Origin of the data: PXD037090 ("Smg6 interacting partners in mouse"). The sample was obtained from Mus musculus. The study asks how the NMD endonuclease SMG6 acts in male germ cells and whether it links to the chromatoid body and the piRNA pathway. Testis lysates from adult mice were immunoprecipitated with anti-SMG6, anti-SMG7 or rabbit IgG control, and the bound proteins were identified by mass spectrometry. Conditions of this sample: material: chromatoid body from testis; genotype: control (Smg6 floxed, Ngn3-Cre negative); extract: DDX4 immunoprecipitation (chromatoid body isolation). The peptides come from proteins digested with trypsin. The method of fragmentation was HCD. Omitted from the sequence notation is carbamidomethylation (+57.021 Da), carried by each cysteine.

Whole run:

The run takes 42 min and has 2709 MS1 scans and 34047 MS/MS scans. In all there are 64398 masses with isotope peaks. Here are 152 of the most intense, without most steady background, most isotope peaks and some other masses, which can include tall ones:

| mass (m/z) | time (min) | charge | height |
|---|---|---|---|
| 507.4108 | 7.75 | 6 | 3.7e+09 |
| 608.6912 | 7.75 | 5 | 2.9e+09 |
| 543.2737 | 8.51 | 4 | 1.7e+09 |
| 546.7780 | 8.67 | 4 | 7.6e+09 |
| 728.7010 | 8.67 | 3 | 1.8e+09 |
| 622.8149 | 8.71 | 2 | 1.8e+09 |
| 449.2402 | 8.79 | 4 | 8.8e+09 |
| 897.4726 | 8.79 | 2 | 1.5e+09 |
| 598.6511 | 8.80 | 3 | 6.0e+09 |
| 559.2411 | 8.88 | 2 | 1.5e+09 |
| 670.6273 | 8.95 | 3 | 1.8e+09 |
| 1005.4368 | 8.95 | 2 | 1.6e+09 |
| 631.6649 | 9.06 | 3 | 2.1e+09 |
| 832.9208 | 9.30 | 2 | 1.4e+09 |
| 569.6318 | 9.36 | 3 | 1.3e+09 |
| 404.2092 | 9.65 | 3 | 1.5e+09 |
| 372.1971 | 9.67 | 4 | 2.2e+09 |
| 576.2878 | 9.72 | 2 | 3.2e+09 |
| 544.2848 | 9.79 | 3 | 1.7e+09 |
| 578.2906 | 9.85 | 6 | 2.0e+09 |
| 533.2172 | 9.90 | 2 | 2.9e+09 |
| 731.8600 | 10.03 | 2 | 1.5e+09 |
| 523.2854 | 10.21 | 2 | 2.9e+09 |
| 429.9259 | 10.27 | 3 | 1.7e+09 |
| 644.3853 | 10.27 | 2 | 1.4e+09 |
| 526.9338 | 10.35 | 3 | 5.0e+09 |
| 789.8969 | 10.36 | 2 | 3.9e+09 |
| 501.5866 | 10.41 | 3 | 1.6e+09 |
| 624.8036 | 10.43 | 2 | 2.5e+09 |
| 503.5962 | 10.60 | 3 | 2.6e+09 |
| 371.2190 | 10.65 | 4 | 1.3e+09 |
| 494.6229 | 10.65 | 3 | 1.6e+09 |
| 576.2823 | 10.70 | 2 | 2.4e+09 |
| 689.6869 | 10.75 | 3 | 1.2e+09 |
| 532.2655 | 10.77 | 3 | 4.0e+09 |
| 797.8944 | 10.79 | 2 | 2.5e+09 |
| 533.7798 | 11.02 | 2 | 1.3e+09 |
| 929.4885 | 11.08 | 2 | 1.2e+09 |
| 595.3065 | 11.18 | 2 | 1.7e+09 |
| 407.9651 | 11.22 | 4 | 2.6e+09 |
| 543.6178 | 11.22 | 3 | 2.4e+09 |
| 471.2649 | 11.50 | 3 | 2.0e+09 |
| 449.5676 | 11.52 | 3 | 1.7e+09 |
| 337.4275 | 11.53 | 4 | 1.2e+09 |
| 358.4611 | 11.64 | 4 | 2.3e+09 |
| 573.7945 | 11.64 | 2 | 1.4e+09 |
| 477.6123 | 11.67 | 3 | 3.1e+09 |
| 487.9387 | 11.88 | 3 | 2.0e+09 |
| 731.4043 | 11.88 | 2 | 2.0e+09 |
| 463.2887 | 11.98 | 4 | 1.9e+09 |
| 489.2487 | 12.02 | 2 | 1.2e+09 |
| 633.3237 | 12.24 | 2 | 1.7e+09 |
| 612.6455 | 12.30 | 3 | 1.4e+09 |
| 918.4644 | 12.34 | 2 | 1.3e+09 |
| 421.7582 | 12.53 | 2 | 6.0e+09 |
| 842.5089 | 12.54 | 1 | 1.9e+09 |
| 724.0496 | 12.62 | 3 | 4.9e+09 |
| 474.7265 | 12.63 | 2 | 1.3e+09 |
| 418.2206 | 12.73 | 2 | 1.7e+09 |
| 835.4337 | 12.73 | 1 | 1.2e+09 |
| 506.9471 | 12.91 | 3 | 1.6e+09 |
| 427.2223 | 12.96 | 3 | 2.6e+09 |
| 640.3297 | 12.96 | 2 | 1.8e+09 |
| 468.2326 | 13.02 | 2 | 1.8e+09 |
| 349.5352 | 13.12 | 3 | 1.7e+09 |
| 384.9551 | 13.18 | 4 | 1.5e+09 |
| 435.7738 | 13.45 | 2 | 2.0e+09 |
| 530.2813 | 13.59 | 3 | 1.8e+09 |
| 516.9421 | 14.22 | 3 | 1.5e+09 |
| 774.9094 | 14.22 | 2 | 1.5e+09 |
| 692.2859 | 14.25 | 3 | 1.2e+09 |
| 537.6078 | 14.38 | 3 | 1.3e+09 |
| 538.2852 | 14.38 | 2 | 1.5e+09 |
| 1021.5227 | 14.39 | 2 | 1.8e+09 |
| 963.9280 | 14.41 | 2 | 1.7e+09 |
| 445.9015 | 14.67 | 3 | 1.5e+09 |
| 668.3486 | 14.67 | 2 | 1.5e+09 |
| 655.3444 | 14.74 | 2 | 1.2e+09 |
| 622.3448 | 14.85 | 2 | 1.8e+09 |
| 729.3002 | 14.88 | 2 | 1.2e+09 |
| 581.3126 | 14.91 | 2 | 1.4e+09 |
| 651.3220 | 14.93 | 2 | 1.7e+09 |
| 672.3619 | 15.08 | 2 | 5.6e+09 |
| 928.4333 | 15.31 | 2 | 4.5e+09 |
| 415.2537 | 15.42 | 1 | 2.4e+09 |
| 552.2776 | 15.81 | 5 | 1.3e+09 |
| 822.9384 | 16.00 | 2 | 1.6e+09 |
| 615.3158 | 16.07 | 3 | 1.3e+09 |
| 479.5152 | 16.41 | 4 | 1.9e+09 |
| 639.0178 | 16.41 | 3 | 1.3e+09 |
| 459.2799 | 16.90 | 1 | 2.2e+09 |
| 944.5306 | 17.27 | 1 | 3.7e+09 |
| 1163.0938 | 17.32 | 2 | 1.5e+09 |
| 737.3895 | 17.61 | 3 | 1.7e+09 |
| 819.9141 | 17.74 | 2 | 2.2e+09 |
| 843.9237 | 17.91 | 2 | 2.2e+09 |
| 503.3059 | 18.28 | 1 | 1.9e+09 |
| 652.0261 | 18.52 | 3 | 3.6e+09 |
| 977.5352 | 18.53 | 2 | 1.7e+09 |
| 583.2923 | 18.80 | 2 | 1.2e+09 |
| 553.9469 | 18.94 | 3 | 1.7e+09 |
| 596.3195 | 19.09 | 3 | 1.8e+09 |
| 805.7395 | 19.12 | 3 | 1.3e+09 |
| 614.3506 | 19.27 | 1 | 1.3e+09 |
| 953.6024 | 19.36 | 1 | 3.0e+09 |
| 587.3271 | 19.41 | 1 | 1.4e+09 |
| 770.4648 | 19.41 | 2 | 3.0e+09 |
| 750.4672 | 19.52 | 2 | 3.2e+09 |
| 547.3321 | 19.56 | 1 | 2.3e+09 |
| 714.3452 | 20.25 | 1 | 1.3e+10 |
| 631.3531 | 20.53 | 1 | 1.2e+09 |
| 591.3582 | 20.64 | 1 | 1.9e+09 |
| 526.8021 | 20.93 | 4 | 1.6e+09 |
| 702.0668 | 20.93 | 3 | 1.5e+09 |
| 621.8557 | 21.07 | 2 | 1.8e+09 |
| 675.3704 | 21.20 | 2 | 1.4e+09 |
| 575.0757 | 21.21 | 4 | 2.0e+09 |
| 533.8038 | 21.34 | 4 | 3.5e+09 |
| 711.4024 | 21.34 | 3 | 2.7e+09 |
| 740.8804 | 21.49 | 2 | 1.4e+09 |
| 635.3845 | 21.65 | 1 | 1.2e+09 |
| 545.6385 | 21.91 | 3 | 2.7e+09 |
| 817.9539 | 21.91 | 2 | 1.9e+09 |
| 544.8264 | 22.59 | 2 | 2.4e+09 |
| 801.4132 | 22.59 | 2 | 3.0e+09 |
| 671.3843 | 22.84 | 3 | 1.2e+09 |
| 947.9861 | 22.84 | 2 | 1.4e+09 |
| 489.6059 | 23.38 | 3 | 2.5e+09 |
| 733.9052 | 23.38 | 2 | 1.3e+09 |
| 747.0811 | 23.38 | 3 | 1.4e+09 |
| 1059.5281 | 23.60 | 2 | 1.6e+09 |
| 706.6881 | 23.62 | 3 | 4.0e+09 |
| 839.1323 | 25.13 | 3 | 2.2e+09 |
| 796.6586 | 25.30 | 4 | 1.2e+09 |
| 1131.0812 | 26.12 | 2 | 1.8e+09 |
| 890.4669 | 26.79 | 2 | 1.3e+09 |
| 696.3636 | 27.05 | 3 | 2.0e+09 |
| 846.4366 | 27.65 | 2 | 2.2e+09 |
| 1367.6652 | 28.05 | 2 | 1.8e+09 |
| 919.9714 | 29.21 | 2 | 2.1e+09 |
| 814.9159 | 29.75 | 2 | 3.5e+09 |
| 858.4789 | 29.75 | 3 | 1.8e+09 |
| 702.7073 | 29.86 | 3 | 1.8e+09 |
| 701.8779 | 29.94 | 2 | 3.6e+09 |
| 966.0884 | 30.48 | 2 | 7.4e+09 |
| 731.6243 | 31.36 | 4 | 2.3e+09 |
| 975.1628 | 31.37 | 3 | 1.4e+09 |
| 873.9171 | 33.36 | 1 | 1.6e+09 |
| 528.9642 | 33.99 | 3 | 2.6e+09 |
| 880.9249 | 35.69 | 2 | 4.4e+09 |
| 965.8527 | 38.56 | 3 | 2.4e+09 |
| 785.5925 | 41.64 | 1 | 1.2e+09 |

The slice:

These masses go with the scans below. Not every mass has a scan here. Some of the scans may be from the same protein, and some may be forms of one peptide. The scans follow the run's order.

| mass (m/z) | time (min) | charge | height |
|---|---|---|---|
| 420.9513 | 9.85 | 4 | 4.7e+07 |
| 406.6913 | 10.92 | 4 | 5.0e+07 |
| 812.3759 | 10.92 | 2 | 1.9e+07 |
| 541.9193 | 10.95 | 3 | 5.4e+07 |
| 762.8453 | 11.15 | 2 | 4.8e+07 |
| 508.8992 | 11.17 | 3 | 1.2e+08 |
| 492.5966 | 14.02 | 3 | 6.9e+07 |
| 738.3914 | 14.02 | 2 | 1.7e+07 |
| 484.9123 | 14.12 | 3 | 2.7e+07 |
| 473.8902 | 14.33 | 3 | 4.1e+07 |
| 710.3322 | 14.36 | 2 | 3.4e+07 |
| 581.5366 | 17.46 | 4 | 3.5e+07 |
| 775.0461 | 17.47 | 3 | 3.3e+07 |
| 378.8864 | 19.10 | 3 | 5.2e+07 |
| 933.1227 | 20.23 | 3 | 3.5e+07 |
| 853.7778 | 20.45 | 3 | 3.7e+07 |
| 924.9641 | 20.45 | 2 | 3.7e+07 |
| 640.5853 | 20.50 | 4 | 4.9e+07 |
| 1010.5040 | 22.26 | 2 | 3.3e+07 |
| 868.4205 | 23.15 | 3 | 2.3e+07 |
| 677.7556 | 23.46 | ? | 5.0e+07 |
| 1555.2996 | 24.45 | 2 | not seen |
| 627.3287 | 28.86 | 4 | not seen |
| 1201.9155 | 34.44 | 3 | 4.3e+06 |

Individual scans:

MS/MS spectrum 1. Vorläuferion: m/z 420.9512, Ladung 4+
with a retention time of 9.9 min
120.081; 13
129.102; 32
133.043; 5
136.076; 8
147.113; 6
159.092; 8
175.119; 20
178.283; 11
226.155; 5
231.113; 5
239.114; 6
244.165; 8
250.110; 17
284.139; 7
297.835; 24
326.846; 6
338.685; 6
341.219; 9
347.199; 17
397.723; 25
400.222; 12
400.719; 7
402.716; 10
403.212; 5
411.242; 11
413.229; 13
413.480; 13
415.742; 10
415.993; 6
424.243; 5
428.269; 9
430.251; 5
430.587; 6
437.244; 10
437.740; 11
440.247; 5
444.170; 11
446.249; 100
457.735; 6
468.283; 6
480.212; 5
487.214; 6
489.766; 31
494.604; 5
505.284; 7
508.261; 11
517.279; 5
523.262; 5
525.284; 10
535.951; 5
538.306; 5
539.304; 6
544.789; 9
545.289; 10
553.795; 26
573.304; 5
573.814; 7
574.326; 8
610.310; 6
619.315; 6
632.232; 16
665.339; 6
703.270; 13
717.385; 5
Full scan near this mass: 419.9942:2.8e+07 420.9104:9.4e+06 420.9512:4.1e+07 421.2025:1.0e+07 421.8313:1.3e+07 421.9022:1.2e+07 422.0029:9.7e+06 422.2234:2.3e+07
Explained peaks: y7(2+) = 446.249 | y8(2+) = 489.766 | y10(2+) = 553.795 | y6(2+) = 397.723 | y7(3+) = 297.835 | y1 = 175.119 | y5(2+) = 347.199 | b5 = 632.232 | b6 = 703.270 | y7-NH3(2+) = 437.740 | b3 = 444.170 | y3-NH3 = 411.242 | y7-H2O(2+) = 437.244 | y10-H2O(2+) isotope = 545.289 | y9(2+) = 525.284 | y3 = 428.269 | y10-H2O(2+) = 544.789 | imm(W) = 159.092 | internal-PW = 284.139 | y8(3+) = 326.846 | y4-NH3 = 539.304 | y11(2+) = 619.315 | internal-TH = 239.114 | y11-H2O(2+) = 610.310 | y5-NH3(2+) = 338.685 | a1 = 133.043 | internal-PTHQPR = 717.385
Interpretation: CPWMGASPTHQPRR
Probability: 0.99

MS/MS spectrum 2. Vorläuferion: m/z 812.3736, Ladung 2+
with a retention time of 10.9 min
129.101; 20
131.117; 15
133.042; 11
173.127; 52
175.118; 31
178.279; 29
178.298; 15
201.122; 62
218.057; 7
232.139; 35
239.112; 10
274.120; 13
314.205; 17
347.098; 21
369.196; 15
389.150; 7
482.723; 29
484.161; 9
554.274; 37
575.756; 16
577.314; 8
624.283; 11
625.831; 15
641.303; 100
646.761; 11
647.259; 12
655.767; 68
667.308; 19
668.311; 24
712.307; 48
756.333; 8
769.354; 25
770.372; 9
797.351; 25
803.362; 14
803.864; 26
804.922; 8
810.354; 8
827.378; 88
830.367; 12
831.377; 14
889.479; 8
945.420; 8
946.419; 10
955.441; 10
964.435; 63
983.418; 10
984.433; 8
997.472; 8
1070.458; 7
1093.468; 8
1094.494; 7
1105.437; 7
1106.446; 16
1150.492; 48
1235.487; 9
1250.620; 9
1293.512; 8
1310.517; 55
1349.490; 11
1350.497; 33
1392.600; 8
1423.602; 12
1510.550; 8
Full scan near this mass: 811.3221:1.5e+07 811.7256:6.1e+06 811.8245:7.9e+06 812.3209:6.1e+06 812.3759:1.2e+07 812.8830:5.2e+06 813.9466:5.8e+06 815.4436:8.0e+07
Explained peaks: y7 = 641.303 | y8 = 827.378 | y12(2+) = 655.767 | y9 = 964.435 | b2 = 201.122 | y12 = 1310.517 | a2 = 173.127 | y13(2+) = 712.307 | y11 = 1150.492 | y6 = 554.274 | y2 = 232.139 | y1 = 175.118 | y9(2+) = 482.723 | precursor-NH3(2+) = 803.864 | a7 = 769.354 | b7 = 797.351 | internal-CGE = 347.098 | b3 = 314.205 | y11(2+) = 575.756 | y3 = 369.196 | precursor-H2O(2+) = 803.362 | internal-IC = 274.120 | y12-NH3(2+) = 647.259 | y13 = 1423.602 | imm(C(cam)) = 133.042 | y7-NH3 = 624.283 | y12-H2O(2+) = 646.761 | a8 = 955.441 | b8 = 983.418 | y9-H2O = 946.419 | y12-NH3 = 1293.512 | b13 = 1392.600 | y10 = 1093.468 | y8-NH3 = 810.354 | internal-CG = 218.057 | b9 = 1070.458
Interpretation: SLICGEHWSGGAHGR
Probability: 0.99

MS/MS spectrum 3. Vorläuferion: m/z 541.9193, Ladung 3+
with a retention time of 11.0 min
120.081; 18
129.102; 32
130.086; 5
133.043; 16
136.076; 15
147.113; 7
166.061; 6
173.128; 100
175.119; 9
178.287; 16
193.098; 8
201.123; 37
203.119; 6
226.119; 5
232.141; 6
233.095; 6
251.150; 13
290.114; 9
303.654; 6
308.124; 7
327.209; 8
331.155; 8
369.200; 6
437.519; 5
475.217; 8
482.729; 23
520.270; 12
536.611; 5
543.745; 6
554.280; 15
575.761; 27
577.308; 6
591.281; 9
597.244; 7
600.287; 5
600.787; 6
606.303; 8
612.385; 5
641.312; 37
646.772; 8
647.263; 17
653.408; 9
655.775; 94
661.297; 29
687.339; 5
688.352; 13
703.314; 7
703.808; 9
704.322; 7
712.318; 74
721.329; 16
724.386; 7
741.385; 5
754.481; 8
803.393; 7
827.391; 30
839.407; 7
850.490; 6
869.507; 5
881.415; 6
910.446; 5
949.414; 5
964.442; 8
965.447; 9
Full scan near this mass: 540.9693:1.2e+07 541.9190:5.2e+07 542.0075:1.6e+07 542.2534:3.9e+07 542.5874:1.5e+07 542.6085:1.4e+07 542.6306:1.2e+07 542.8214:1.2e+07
Same neutral mass as scan 2, in a different charge state and at about the same time. Recurring here: that scan's y6, y7, y8, y9, y9(2+), y11(2+), y12(2+) and y13(2+).
Explained peaks: a2 = 173.128 | y12(2+) = 655.775 | y13(2+) = 712.318 | y7 = 641.312 | b2 = 201.123 | y8 = 827.391 | y11(2+) = 575.761 | y9(2+) = 482.729 | y12-NH3(2+) = 647.263 | imm(C(cam)) = 133.043 | y6 = 554.280 | y13-NH3(2+) = 703.808 | y1 = 175.119 | y9 isotope = 965.447 | y12-H2O(2+) = 646.772 | y9 = 964.442 | y13(3+) = 475.217 | y13-H2O(2+) = 703.314 | y2 = 232.141 | y3 = 369.200 | y12(3+) = 437.519
Interpretation: SLICGEHWSGGAHGR
Probability: 0.99

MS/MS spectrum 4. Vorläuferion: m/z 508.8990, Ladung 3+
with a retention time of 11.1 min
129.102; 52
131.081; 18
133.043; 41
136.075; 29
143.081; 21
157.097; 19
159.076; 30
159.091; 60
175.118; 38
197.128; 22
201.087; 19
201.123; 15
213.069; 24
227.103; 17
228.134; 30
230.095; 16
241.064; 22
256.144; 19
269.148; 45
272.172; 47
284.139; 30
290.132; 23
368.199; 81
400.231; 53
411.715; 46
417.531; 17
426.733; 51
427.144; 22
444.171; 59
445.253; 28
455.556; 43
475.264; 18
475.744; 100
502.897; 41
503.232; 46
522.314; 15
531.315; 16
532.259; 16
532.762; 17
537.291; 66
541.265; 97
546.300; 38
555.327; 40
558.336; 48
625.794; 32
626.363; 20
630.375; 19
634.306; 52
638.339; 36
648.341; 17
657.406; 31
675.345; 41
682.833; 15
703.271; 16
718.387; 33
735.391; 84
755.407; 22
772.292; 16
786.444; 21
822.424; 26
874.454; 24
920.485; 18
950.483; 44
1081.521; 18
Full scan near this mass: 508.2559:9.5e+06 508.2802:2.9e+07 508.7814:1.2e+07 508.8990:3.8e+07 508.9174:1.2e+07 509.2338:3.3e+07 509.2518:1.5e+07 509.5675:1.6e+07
Compared with scan 1, the neutral mass is about 156.10 Da lighter. Recurring here: scan 1's b3, b6 and y1. Moved by the same mass, divided by the ion's charge: that scan's y3 to 272.172 (y2 here), y5(2+) to 269.148 (y4(2+) here), y7(2+) to 368.199 (y6(2+) here), y8(2+) to 411.715 (y7(2+) here), y10(2+) to 475.744 (y9(2+) here).
Explained peaks: y9(2+) = 475.744 | y10(2+) = 541.265 | y6 = 735.391 | y6(2+) = 368.199 | y4 = 537.291 | imm(W) = 159.091 | b3 = 444.171 | y3 = 400.231 | y11(2+) = 634.306 | y2 = 272.172 | precursor-H2O(3+) isotope = 503.232 | y7(2+) = 411.715 | y4(2+) = 269.148 | y9 = 950.483 | y12(3+) = 455.556 | precursor-H2O(3+) = 502.897 | a1 = 133.043 | y1 = 175.118 | y5 = 638.339 | y11-NH3(2+) = 625.794 | internal-PW = 284.139 | internal-AS = 159.076 | y7 = 822.424 | internal-PW-CO = 256.144 | internal-AS-CO = 131.081 | y10 = 1081.521 | y10-H2O(2+) isotope = 532.762 | b6 = 703.271 | y10-H2O(2+) = 532.259 | b7-H2O = 772.292 | a2 = 230.095 | y12(2+) = 682.833
Interpretation: CPWMGASPTHQPR
Probability: 0.99

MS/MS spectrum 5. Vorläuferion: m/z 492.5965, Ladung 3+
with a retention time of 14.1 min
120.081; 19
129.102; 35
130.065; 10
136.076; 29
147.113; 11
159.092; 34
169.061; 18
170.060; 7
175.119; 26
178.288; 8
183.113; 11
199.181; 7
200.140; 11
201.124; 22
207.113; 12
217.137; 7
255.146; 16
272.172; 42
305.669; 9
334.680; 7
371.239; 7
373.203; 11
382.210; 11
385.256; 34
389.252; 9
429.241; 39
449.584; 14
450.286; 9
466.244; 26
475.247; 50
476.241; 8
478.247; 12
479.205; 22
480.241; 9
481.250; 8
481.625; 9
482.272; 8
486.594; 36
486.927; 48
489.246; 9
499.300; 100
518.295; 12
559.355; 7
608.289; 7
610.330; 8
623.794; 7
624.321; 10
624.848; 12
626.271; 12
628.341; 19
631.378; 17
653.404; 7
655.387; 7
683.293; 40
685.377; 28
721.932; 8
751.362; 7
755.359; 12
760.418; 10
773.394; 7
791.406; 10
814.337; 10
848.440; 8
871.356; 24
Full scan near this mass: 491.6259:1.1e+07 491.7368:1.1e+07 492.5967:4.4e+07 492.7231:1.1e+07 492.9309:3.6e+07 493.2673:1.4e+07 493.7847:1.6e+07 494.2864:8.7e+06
Explained peaks: y4 = 499.300 | precursor-NH3(3+) = 486.927 | y2 = 272.172 | precursor-H2O(3+) = 486.594 | y3 = 385.256 | imm(W) = 159.092 | imm(Y) = 136.076 | y5 = 685.377 | y1 = 175.119 | a2 = 201.124 | b5 = 628.341 | y2-NH3 = 255.146 | y10(3+) = 449.584 | b6 = 791.406 | b7(2+) = 489.246 | b7-H2O(2+) = 480.241 | b5-H2O(2+) = 305.669 | y6 = 848.440 | y4-NH3 = 482.272 | b5-H2O = 610.330 | y5-NH3(2+) = 334.680 | b6-H2O = 773.394
Interpretation: EVRKDYWNLPR
Probability: 0.99

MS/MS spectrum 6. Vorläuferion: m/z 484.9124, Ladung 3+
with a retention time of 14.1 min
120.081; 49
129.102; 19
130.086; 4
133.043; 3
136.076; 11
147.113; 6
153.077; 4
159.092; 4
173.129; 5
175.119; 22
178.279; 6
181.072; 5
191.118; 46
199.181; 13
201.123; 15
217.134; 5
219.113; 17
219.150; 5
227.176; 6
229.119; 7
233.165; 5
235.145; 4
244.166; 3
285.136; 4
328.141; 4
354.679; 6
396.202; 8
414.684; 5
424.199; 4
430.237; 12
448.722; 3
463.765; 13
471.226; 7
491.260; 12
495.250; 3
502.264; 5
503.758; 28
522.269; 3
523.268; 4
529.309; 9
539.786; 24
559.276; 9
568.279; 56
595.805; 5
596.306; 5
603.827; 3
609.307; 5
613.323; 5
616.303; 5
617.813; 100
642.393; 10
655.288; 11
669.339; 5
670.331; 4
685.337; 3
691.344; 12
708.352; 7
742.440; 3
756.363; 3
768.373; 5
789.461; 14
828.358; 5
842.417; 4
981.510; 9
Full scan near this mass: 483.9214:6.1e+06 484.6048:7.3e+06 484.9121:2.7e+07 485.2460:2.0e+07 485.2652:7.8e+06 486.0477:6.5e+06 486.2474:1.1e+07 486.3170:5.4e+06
Explained peaks: y10(2+) = 617.813 | y9(2+) = 568.279 | imm(F) = 120.081 | a2 = 191.118 | y8(2+) = 503.758 | y1 = 175.119 | b2 = 219.113 | internal-VE-CO = 201.123 | y11(2+) = 691.344 | y9-H2O(2+) = 559.276 | internal-VE = 229.119 | y4 = 502.264 | y5 = 616.303 | y7-NH3 = 842.417
Interpretation: AFVEFSRNPTER
Probability: 0.99

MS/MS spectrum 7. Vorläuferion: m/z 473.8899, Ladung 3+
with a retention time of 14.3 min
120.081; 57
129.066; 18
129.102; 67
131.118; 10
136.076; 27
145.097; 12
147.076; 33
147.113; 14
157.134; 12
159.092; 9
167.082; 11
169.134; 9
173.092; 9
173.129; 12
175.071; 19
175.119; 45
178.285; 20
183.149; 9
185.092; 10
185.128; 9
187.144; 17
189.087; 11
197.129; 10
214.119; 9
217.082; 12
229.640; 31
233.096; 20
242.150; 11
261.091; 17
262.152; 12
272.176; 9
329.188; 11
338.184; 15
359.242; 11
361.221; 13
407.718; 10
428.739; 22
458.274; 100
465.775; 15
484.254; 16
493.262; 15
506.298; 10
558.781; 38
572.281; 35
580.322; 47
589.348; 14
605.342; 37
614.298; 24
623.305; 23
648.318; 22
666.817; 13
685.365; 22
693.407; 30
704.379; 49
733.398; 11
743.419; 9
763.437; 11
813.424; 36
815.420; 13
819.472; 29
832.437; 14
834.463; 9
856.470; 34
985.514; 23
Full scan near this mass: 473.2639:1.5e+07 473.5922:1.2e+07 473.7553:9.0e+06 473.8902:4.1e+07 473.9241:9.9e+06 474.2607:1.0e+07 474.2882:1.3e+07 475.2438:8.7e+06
Explained peaks: y4 = 580.322 | y1 = 175.119 | y8(2+) = 558.781 | y6 = 856.470 | a2 = 147.076 | y5 = 693.407 | imm(Y) = 136.076 | y9-H2O(2+) = 614.298 | y7 = 985.514 | y9(2+) = 623.305 | y6(2+) = 428.739 | b2 = 175.071 | y7-H2O(2+) = 484.254 | y2 = 338.184 | y7(2+) = 493.262 | y10(2+) = 666.817
Interpretation: SSEMEYINKYR
Probability: 0.99
Probable co-eluting peptide: SQRAELQFPVSR, charge 3, m/z 473.26; its peaks: y2 = 262.152 | y3 = 361.221 | y4 = 458.274 | b5 = 572.281 | y5 = 605.342 | b6 = 685.365 | y6 = 733.398 | b7 = 813.424

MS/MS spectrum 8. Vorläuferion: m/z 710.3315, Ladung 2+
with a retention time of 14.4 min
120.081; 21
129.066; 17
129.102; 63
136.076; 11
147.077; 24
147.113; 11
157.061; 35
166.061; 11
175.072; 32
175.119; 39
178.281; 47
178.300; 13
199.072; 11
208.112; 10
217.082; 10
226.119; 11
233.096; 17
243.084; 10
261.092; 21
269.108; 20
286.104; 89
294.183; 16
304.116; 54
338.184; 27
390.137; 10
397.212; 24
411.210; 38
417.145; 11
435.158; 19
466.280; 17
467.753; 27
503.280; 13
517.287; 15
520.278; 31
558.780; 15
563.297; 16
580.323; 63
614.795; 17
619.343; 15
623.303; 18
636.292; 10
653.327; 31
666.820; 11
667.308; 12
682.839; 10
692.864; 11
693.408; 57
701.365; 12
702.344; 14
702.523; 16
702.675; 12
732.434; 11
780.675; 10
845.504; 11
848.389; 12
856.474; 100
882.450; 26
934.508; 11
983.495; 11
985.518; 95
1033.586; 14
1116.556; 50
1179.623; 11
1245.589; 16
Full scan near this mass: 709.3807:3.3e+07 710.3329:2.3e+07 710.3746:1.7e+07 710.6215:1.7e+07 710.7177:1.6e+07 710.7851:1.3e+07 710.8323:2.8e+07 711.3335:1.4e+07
The same neutral mass as scan 7, in a different charge state and at about the same time. Recurring here: scan 7's y2, y4, y5, y6, y7, y8(2+), y9(2+) and y10(2+).
Explained peaks: y6 = 856.474 | y7 = 985.518 | b3-H2O = 286.104 | y4 = 580.323 | y5 = 693.408 | b3 = 304.116 | y8 = 1116.556 | y1 = 175.119 | b2-H2O = 157.061 | b2 = 175.072 | y2 = 338.184 | a2 = 147.077 | internal-EM = 261.092 | b4 = 435.158 | y9(2+) = 623.303 | internal-EM-CO = 233.096 | y9-NH3(2+) = 614.795 | y3 = 466.280 | y4-NH3 = 563.297 | y9 = 1245.589 | y8(2+) = 558.780 | internal-SE-H2O = 199.072 | imm(Y) = 136.076 | y10(2+) = 666.820 | b4-H2O = 417.145 | internal-EME = 390.137 | internal-SE = 217.082
Interpretation: SSEMEYINKYR
Probability: 0.99

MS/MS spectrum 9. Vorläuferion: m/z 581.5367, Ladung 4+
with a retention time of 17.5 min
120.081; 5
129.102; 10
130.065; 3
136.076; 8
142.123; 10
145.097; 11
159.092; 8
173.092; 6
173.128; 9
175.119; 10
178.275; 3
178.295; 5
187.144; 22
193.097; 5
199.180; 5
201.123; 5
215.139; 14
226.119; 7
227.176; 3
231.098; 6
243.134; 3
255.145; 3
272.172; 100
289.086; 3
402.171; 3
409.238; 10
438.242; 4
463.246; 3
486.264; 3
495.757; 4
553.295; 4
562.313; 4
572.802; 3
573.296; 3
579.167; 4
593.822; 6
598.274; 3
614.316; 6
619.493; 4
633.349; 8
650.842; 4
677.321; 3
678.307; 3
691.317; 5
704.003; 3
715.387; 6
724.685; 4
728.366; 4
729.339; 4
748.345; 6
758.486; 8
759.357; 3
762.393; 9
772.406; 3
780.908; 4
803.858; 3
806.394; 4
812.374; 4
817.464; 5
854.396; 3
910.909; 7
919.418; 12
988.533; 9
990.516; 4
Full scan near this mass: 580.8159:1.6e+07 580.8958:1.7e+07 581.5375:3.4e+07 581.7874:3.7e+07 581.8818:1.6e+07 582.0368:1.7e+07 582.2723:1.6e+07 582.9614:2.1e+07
Explained peaks: y2 = 272.172 | a2 = 187.144 | b2 = 215.139 | b14(2+) = 919.418 | y1 = 175.119 | imm(W) = 159.092 | imm(Y) = 136.076 | internal-PQ = 226.119 | b14-NH3(2+) = 910.909 | y5 = 614.316 | y6 = 728.366 | internal-PQWHEK = 806.394 | y2-NH3 = 255.145 | y4 = 486.264
Interpretation: ITPQWHEKPYEWNQVDPR
Probability: 0.90

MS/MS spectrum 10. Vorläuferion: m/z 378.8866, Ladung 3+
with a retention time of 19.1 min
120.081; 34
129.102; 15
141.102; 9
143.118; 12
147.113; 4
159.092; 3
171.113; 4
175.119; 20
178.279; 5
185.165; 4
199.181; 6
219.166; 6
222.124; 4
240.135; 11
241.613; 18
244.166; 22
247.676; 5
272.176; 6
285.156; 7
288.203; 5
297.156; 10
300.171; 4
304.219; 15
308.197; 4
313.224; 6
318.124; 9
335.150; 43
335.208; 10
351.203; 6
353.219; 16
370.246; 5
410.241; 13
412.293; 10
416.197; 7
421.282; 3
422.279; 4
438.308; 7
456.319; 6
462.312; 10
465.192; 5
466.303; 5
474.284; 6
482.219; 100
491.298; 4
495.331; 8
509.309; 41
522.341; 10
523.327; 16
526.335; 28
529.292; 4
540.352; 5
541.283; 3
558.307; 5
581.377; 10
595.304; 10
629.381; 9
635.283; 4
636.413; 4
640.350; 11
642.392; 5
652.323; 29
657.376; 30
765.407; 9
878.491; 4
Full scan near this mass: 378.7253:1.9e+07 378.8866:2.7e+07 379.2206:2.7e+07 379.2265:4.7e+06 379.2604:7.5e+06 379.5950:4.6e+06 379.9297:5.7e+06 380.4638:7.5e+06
Explained peaks: y3 = 482.219 | y2 = 335.150 | b2-H2O(2+) = 120.081 | y5 = 652.323 | y1 = 175.119 | y3(2+) = 241.613 | b5-NH3 = 523.327 | b3-NH3 = 353.219 | internal-LG-CO = 143.118 | b2-NH3 = 240.135 | internal-KLLG = 412.293 | y4 = 595.304 | b5-H2O = 522.341 | y6 = 765.407 | y2-NH3 = 318.124 | b3 = 370.246 | y3-NH3 = 465.192 | b5 = 540.352 | b4-NH3 = 466.303 | b6-NH3 = 636.413 | internal-LG = 171.113 | y7 = 878.491
Interpretation: QKLLGLFCR
Probability: 0.99

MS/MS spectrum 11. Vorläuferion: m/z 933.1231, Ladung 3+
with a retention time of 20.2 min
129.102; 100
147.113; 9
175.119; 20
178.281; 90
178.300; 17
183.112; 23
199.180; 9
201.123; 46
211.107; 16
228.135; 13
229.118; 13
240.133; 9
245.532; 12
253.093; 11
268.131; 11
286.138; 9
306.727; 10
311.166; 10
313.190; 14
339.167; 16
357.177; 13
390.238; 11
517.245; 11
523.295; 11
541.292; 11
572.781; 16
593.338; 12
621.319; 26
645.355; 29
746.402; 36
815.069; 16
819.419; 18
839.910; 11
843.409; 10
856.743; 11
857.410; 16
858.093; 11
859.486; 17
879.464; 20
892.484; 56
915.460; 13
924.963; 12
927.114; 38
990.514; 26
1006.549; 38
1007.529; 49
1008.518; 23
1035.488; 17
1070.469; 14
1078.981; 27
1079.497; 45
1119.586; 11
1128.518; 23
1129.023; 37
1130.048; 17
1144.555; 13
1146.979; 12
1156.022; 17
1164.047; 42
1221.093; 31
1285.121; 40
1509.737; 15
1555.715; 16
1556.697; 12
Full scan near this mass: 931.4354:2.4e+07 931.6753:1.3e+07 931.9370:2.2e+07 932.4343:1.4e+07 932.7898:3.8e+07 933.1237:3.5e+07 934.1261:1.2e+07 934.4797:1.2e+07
Explained peaks: y8 = 892.484 | y9 = 1007.529 | a2 = 201.123 | y21(2+) = 1164.047 | precursor-NH3(3+) = 927.114 | y20(2+) isotope = 1129.023 | y19(2+) = 1078.981 | y11(2+) = 621.319 | y20(2+) = 1128.518 | y1 = 175.119 | y18(2+) = 1035.488 | b2-H2O = 211.107 | y10(2+) = 572.781 | b4-H2O = 339.167 | b15 = 1555.715 | y19-NH3(2+) = 1070.469 | b4 = 357.177 | y10 = 1144.555 | internal-VGA = 228.135 | b2 = 229.118 | y5 = 593.338 | b6 = 541.292 | b6-H2O = 523.295 | b3-H2O = 268.131 | y24(3+) = 856.743 | b3 = 286.138
Interpretation: EVGALAVSGQREDENPHDGELTFLGR via the M+1 peak
Probability: 0.95

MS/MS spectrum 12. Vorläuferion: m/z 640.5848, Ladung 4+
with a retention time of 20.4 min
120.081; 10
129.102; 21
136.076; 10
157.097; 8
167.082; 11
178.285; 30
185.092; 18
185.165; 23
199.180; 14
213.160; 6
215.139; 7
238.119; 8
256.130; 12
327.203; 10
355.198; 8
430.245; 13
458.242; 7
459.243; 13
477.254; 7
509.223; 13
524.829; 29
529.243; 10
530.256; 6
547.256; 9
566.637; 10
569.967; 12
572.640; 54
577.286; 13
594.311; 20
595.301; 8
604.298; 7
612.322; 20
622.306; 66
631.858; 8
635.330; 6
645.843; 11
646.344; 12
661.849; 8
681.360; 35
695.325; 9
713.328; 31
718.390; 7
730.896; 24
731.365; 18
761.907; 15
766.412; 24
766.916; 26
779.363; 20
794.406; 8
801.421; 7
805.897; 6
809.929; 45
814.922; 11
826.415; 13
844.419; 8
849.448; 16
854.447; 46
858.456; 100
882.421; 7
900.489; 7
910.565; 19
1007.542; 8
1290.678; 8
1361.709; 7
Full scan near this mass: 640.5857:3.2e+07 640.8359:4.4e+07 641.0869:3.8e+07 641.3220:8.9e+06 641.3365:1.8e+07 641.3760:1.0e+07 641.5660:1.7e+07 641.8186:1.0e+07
Explained peaks: y15(2+) = 858.456 | y15(3+) = 572.640 | y14(2+) = 809.929 | y11(2+) = 681.360 | b8-H2O = 713.328 | y13(2+) isotope = 766.916 | y12(2+) = 730.896 | y13(2+) = 766.412 | y1-H2O = 129.102 | y7 = 910.565 | internal-SP = 185.092 | y15-H2O(2+) = 849.448 | y3 = 430.245 | b9-H2O = 826.415 | y10(2+) isotope = 646.344 | internal-PSA = 256.130 | y10(2+) = 645.843 | internal-SP-H2O = 167.082 | imm(Y) = 136.076 | b6-H2O = 529.243 | b6 = 547.256 | internal-SP-CO = 157.097 | internal-PSAV = 355.198 | internal-PSA-H2O = 238.119 | b9 = 844.419 | y10 = 1290.678 | y11 = 1361.709 | y14-NH3(2+) = 801.421
Interpretation: LGMTGSPSLPSAVACGYPVRKPWK
Probability: 0.90

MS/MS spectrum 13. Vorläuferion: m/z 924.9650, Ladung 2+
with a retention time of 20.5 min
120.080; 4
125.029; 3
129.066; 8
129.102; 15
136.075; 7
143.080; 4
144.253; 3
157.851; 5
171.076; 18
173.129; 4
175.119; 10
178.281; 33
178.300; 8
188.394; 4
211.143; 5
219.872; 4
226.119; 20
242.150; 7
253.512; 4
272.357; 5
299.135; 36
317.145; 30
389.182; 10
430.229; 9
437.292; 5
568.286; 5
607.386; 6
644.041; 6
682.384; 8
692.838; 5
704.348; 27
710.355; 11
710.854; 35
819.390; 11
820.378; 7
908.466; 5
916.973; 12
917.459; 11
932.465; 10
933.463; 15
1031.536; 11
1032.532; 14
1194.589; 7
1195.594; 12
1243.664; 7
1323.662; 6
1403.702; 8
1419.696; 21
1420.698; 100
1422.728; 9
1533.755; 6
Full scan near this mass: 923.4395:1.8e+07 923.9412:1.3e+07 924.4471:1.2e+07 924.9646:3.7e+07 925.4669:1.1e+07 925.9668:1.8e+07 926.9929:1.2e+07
Explained peaks: b3-H2O = 299.135 | b3 = 317.145 | y5 = 704.348 | y11 = 1419.696 | b2-H2O = 171.076 | y11(2+) = 710.355 | y8 = 1031.536 | internal-PQY = 389.182 | y7 = 932.465 | y1 = 175.119 | b4 = 430.229 | imm(Y) = 136.075 | y9 = 1194.589
Interpretation: STQLPQYVLDHYTQR
Probability: 0.99

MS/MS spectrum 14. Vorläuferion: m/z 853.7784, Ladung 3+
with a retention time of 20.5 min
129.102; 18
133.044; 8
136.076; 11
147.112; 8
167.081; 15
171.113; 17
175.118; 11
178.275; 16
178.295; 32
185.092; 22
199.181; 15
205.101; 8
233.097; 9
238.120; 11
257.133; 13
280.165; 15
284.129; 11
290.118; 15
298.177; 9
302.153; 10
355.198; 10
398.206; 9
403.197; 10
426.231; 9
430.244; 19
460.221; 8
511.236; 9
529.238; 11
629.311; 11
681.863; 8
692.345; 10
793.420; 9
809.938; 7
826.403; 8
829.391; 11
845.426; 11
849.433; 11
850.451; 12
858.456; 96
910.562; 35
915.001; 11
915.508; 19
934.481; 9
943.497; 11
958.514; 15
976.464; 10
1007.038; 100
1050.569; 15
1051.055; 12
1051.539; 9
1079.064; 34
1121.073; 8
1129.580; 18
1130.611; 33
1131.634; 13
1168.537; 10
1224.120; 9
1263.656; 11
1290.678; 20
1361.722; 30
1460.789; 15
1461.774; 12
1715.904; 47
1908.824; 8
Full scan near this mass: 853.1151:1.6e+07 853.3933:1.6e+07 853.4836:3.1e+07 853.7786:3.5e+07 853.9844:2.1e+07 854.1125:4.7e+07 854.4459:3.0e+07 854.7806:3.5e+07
Same neutral mass as scan 12, in a different charge state and at about the same time. Shared peaks include that scan's y3, y7, y10, y11, y14(2+) and y15(2+).
Explained peaks: y18(2+) = 1007.038 | y15(2+) = 858.456 | y15 = 1715.904 | y7 = 910.562 | y20(2+) = 1079.064 | y11 = 1361.722 | internal-SP = 185.092 | y10 = 1290.678 | y3 = 430.244 | y16(2+) isotope = 915.508 | y21(2+) = 1129.580 | y1-H2O = 129.102 | b2 = 171.113 | internal-GMT = 290.118 | y19(2+) = 1050.569 | y12 = 1460.789 | internal-SP-H2O = 167.081 | internal-PSL-H2O = 280.165 | y17(2+) = 958.514 | b6-H2O = 529.238 | imm(Y) = 136.076 | y16(2+) = 915.001 | b3 = 302.153 | b4 = 403.197 | internal-PSAV = 355.198 | internal-PSL = 298.177 | internal-MT = 233.097 | y21-NH3(2+) = 1121.073 | b5 = 460.221 | imm(C(cam)) = 133.044 | y1 = 147.112 | b9-H2O = 826.403 | internal-MT-CO = 205.101 | y14(2+) = 809.938
Interpretation: LGMTGSPSLPSAVACGYPVRKPWK
Probability: 0.99

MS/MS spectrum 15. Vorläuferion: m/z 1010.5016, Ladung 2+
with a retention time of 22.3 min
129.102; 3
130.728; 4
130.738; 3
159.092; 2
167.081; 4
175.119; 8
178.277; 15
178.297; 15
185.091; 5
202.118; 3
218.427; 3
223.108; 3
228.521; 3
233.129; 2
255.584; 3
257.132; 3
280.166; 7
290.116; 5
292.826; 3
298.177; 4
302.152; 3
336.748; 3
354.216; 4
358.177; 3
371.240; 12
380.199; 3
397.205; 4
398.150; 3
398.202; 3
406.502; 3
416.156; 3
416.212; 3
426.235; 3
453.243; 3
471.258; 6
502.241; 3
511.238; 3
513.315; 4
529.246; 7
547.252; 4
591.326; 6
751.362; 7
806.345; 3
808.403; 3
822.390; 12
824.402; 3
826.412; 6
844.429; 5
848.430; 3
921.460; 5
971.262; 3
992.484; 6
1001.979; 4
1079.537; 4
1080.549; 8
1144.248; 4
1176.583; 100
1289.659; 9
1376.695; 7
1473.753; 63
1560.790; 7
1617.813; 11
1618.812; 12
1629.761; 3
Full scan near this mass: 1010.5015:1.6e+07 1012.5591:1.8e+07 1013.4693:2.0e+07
Against scan 12, the neutral mass is about 539.32 Da lighter. Recurring here: scan 12's b6 and b9. Moved by the same mass: scan 12's y7 to 371.240 (y3 here), y10 to 751.362 (y6 here), y11 to 822.390 (y7 here).
Explained peaks: y11 = 1176.583 | y14 = 1473.753 | y7 = 822.390 | y16 isotope = 1618.812 | y3 = 371.240 | y16 = 1617.813 | y12 = 1289.659 | y1 = 175.119 | b6-H2O = 529.246 | y13 = 1376.695 | internal-PSL-H2O = 280.166 | y6 = 751.362 | y15 = 1560.790 | y5 = 591.326 | y9 = 992.484 | b9-H2O = 826.412 | internal-SP = 185.091 | y8 = 921.460 | b9 = 844.429 | internal-GMT = 290.116 | precursor-NH3(2+) = 1001.979 | b6 = 547.252 | internal-PSL = 298.177 | y10 = 1079.537 | internal-SP-H2O = 167.081 | y3-NH3 = 354.216 | internal-PSAVA = 426.235 | b3 = 302.152
Interpretation: LGMTGSPSLPSAVACGYPVR
Probability: 0.99

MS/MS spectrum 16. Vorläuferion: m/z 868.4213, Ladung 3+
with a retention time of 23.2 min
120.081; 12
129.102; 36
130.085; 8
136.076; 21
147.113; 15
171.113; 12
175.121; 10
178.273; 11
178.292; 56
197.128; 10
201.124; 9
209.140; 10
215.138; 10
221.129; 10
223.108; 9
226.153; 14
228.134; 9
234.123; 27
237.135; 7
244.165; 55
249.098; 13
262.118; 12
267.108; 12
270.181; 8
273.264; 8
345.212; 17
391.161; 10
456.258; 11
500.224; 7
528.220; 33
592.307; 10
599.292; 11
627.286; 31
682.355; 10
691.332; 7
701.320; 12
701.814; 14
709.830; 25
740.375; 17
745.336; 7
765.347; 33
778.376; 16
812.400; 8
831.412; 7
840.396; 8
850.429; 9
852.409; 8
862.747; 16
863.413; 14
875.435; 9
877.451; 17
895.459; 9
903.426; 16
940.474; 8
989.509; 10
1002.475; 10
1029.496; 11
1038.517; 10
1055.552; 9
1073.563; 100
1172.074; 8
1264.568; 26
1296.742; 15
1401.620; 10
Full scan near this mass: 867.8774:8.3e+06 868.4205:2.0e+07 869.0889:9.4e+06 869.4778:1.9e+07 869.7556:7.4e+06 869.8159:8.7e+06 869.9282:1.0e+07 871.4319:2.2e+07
Explained peaks: none
Interpretation: none found

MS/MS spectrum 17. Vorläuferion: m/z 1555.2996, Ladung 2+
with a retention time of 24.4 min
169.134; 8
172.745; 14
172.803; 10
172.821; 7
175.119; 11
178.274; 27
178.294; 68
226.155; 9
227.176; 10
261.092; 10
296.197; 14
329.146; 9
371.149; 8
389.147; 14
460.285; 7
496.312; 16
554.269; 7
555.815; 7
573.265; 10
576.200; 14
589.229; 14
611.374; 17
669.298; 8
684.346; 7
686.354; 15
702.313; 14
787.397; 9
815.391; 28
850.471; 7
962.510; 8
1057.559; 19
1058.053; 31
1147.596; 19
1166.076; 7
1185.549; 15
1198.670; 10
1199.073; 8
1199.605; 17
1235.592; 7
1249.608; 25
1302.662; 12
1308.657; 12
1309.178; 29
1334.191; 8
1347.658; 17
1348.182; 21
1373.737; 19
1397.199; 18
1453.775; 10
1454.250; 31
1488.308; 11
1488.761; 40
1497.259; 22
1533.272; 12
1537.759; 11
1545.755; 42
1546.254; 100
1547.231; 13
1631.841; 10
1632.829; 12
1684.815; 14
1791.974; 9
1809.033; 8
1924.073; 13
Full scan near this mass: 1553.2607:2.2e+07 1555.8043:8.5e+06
Explained peaks: precursor-NH3(2+) = 1546.254 | precursor-H2O(2+) = 1545.755 | b28-NH3(2+) = 1488.761 | b7 = 815.391 | b23(2+) = 1249.608 | b28(2+) = 1497.259 | y22(2+) = 1147.596 | b26(2+) = 1397.199 | y6 = 611.374 | b25(2+) = 1347.658 | y5-H2O = 496.312 | b6 = 686.354 | b11 = 1185.549 | internal-PVV = 296.197 | internal-MEQ = 389.147 | y18 = 1924.073 | y25-H2O(2+) = 1302.662 | b2 = 227.176 | b27(2+) = 1453.775 | internal-EQA = 329.146 | a7 = 787.397 | b22(2+) = 1199.073 | y18(2+) = 962.510
Interpretation: LIMEQAEPEGSPGKSTSLYQLHTPVVLSP via the M+1 peak
Probability: 0.90

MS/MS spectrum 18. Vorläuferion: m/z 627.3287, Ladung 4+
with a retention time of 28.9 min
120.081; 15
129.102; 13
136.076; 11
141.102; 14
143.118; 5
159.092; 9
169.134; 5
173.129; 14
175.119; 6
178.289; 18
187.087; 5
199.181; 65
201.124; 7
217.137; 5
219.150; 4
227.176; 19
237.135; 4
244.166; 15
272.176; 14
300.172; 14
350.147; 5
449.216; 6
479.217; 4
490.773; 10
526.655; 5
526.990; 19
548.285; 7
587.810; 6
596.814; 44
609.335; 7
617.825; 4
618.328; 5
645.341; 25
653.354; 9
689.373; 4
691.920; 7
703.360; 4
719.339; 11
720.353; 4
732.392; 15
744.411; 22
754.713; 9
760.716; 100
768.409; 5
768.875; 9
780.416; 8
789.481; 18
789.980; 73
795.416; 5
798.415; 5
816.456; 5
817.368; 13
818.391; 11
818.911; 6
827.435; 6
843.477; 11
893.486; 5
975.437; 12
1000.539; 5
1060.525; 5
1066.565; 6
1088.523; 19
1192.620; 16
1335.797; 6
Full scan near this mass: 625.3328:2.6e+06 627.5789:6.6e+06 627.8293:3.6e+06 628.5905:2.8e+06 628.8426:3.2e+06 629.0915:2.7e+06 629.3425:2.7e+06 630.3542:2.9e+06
Explained peaks: y19(3+) = 760.716 | a2 = 199.181 | y10(2+) = 596.814 | y5 = 645.341 | y6 = 744.411 | b2 = 227.176 | y10 = 1192.620 | imm(F) = 120.081 | y13(2+) = 732.392 | internal-PRDFWD = 817.368 | y7 = 843.477 | y8(2+) = 490.773 | imm(W) = 159.092 | y11(2+) = 653.354 | y4 = 548.285 | y10-H2O(2+) = 587.810 | y1 = 175.119 | internal-PDHV = 449.216 | internal-PDH = 350.147 | y20(3+) = 798.415 | internal-HV = 237.135
Interpretation: LIPRDFWDSAIPDHVVPEMLR
Probability: 0.99

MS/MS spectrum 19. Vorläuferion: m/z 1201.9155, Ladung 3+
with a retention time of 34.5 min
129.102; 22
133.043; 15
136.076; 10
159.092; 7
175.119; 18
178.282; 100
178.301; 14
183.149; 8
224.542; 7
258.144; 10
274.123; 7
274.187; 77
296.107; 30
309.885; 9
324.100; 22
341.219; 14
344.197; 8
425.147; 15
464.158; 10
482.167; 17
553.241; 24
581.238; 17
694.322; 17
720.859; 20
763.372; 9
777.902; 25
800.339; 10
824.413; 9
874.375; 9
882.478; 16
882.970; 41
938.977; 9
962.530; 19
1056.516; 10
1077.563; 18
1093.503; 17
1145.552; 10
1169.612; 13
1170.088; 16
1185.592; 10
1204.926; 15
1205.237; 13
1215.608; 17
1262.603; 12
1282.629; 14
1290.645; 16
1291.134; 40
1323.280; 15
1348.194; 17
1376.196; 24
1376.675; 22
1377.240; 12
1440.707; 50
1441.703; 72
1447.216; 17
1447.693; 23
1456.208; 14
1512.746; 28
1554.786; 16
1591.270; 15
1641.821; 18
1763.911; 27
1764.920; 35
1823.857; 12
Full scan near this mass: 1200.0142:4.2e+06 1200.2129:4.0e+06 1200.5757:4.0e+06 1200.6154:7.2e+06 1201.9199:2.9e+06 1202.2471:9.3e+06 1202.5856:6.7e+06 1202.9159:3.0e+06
Explained peaks: y2 = 274.187 | y12 isotope = 1441.703 | y12 = 1440.707 | y15 isotope = 1764.920 | a2 = 296.107 | y15 = 1763.911 | a5 = 553.241 | b2 = 324.100 | y12(2+) = 720.859 | y8 = 962.530 | y1 = 175.119 | y9 = 1077.563 | b4 = 482.167 | b5 = 581.238 | b6 = 694.322 | y26-NH3(2+) = 1447.216 | y15(2+) = 882.478 | y23(2+) = 1290.645 | b3 = 425.147 | a1 = 133.043 | internal-TGV = 258.144 | imm(Y) = 136.076 | b4-H2O = 464.158 | imm(W) = 159.092
Interpretation: CYTGVLCGLGWNSATEAPILPEHDIELAFDVR
Probability: 0.90

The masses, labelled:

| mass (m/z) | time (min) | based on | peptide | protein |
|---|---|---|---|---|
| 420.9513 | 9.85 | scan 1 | CPWMGASPTHQPRR | Predicted gene, 56924 (A0A8V5KY98) |
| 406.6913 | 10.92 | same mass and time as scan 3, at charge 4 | SLICGEHWSGGAHGR | Tdrd9 |
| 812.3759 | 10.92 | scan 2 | SLICGEHWSGGAHGR | Tdrd9 |
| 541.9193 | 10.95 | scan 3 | SLICGEHWSGGAHGR | Tdrd9 |
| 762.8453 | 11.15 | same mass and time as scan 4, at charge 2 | CPWMGASPTHQPR | Predicted gene, 56924 (A0A8V5KY98) |
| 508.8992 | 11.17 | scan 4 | CPWMGASPTHQPR | Predicted gene, 56924 (A0A8V5KY98) |
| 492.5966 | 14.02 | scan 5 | EVRKDYWNLPR | Predicted gene, 56924 (A0A8V5KY98) |
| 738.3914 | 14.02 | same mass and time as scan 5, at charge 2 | EVRKDYWNLPR | Predicted gene, 56924 (A0A8V5KY98) |
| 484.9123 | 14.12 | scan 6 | AFVEFSRNPTER | Tdrd9 |
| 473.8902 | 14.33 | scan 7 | SSEMEYINKYR | Tdrd9 |
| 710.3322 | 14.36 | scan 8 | SSEMEYINKYR | Tdrd9 |
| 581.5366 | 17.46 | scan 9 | ITPQWHEKPYEWNQVDPR | Tdrd9 |
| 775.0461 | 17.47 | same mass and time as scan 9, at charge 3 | ITPQWHEKPYEWNQVDPR | Tdrd9 |
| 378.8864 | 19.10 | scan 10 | QKLLGLFCR | Tdrd9 |
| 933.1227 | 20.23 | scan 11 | EVGALAVSGQREDENPHDGELTFLGR via the M+1 peak | Tdrd9 |
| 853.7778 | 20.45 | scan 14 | LGMTGSPSLPSAVACGYPVRKPWK | Predicted gene, 56924 (A0A8V5KY98) |
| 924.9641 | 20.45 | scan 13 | STQLPQYVLDHYTQR | Tdrd9 |
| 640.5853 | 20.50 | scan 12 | LGMTGSPSLPSAVACGYPVRKPWK | Predicted gene, 56924 (A0A8V5KY98) |
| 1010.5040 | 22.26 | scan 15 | LGMTGSPSLPSAVACGYPVR | Predicted gene, 56924 (A0A8V5KY98) |
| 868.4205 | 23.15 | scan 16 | unknown | - |
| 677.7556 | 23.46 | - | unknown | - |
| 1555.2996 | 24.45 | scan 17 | LIMEQAEPEGSPGKSTSLYQLHTPVVLSP via the M+1 peak | Tdrd9 |
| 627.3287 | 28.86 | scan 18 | LIPRDFWDSAIPDHVVPEMLR | Tdrd9 |
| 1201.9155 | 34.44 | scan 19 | CYTGVLCGLGWNSATEAPILPEHDIELAFDVR | Tdrd9 |

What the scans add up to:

- Scans 1, 4, 5, 12, 14 and 15: 5 peptides of Predicted gene, 56924 (Gm56924, A0A8V5KY98). These scans cover residues 67-80, 88-111 and 129-139 of its 154 residues.
- Scans 2, 3, 6, 7, 8, 9, 10, 11, 13, 17, 18 and 19: 10 peptides of ATP-dependent RNA helicase TDRD9 (Tdrd9, Q14BI7). These scans cover residues 80-90, 164-178, 509-529, 572-597, 813-824, 1023-1037, 1247-1278, 1322-1330 and 1337-1383 of its 1383 residues.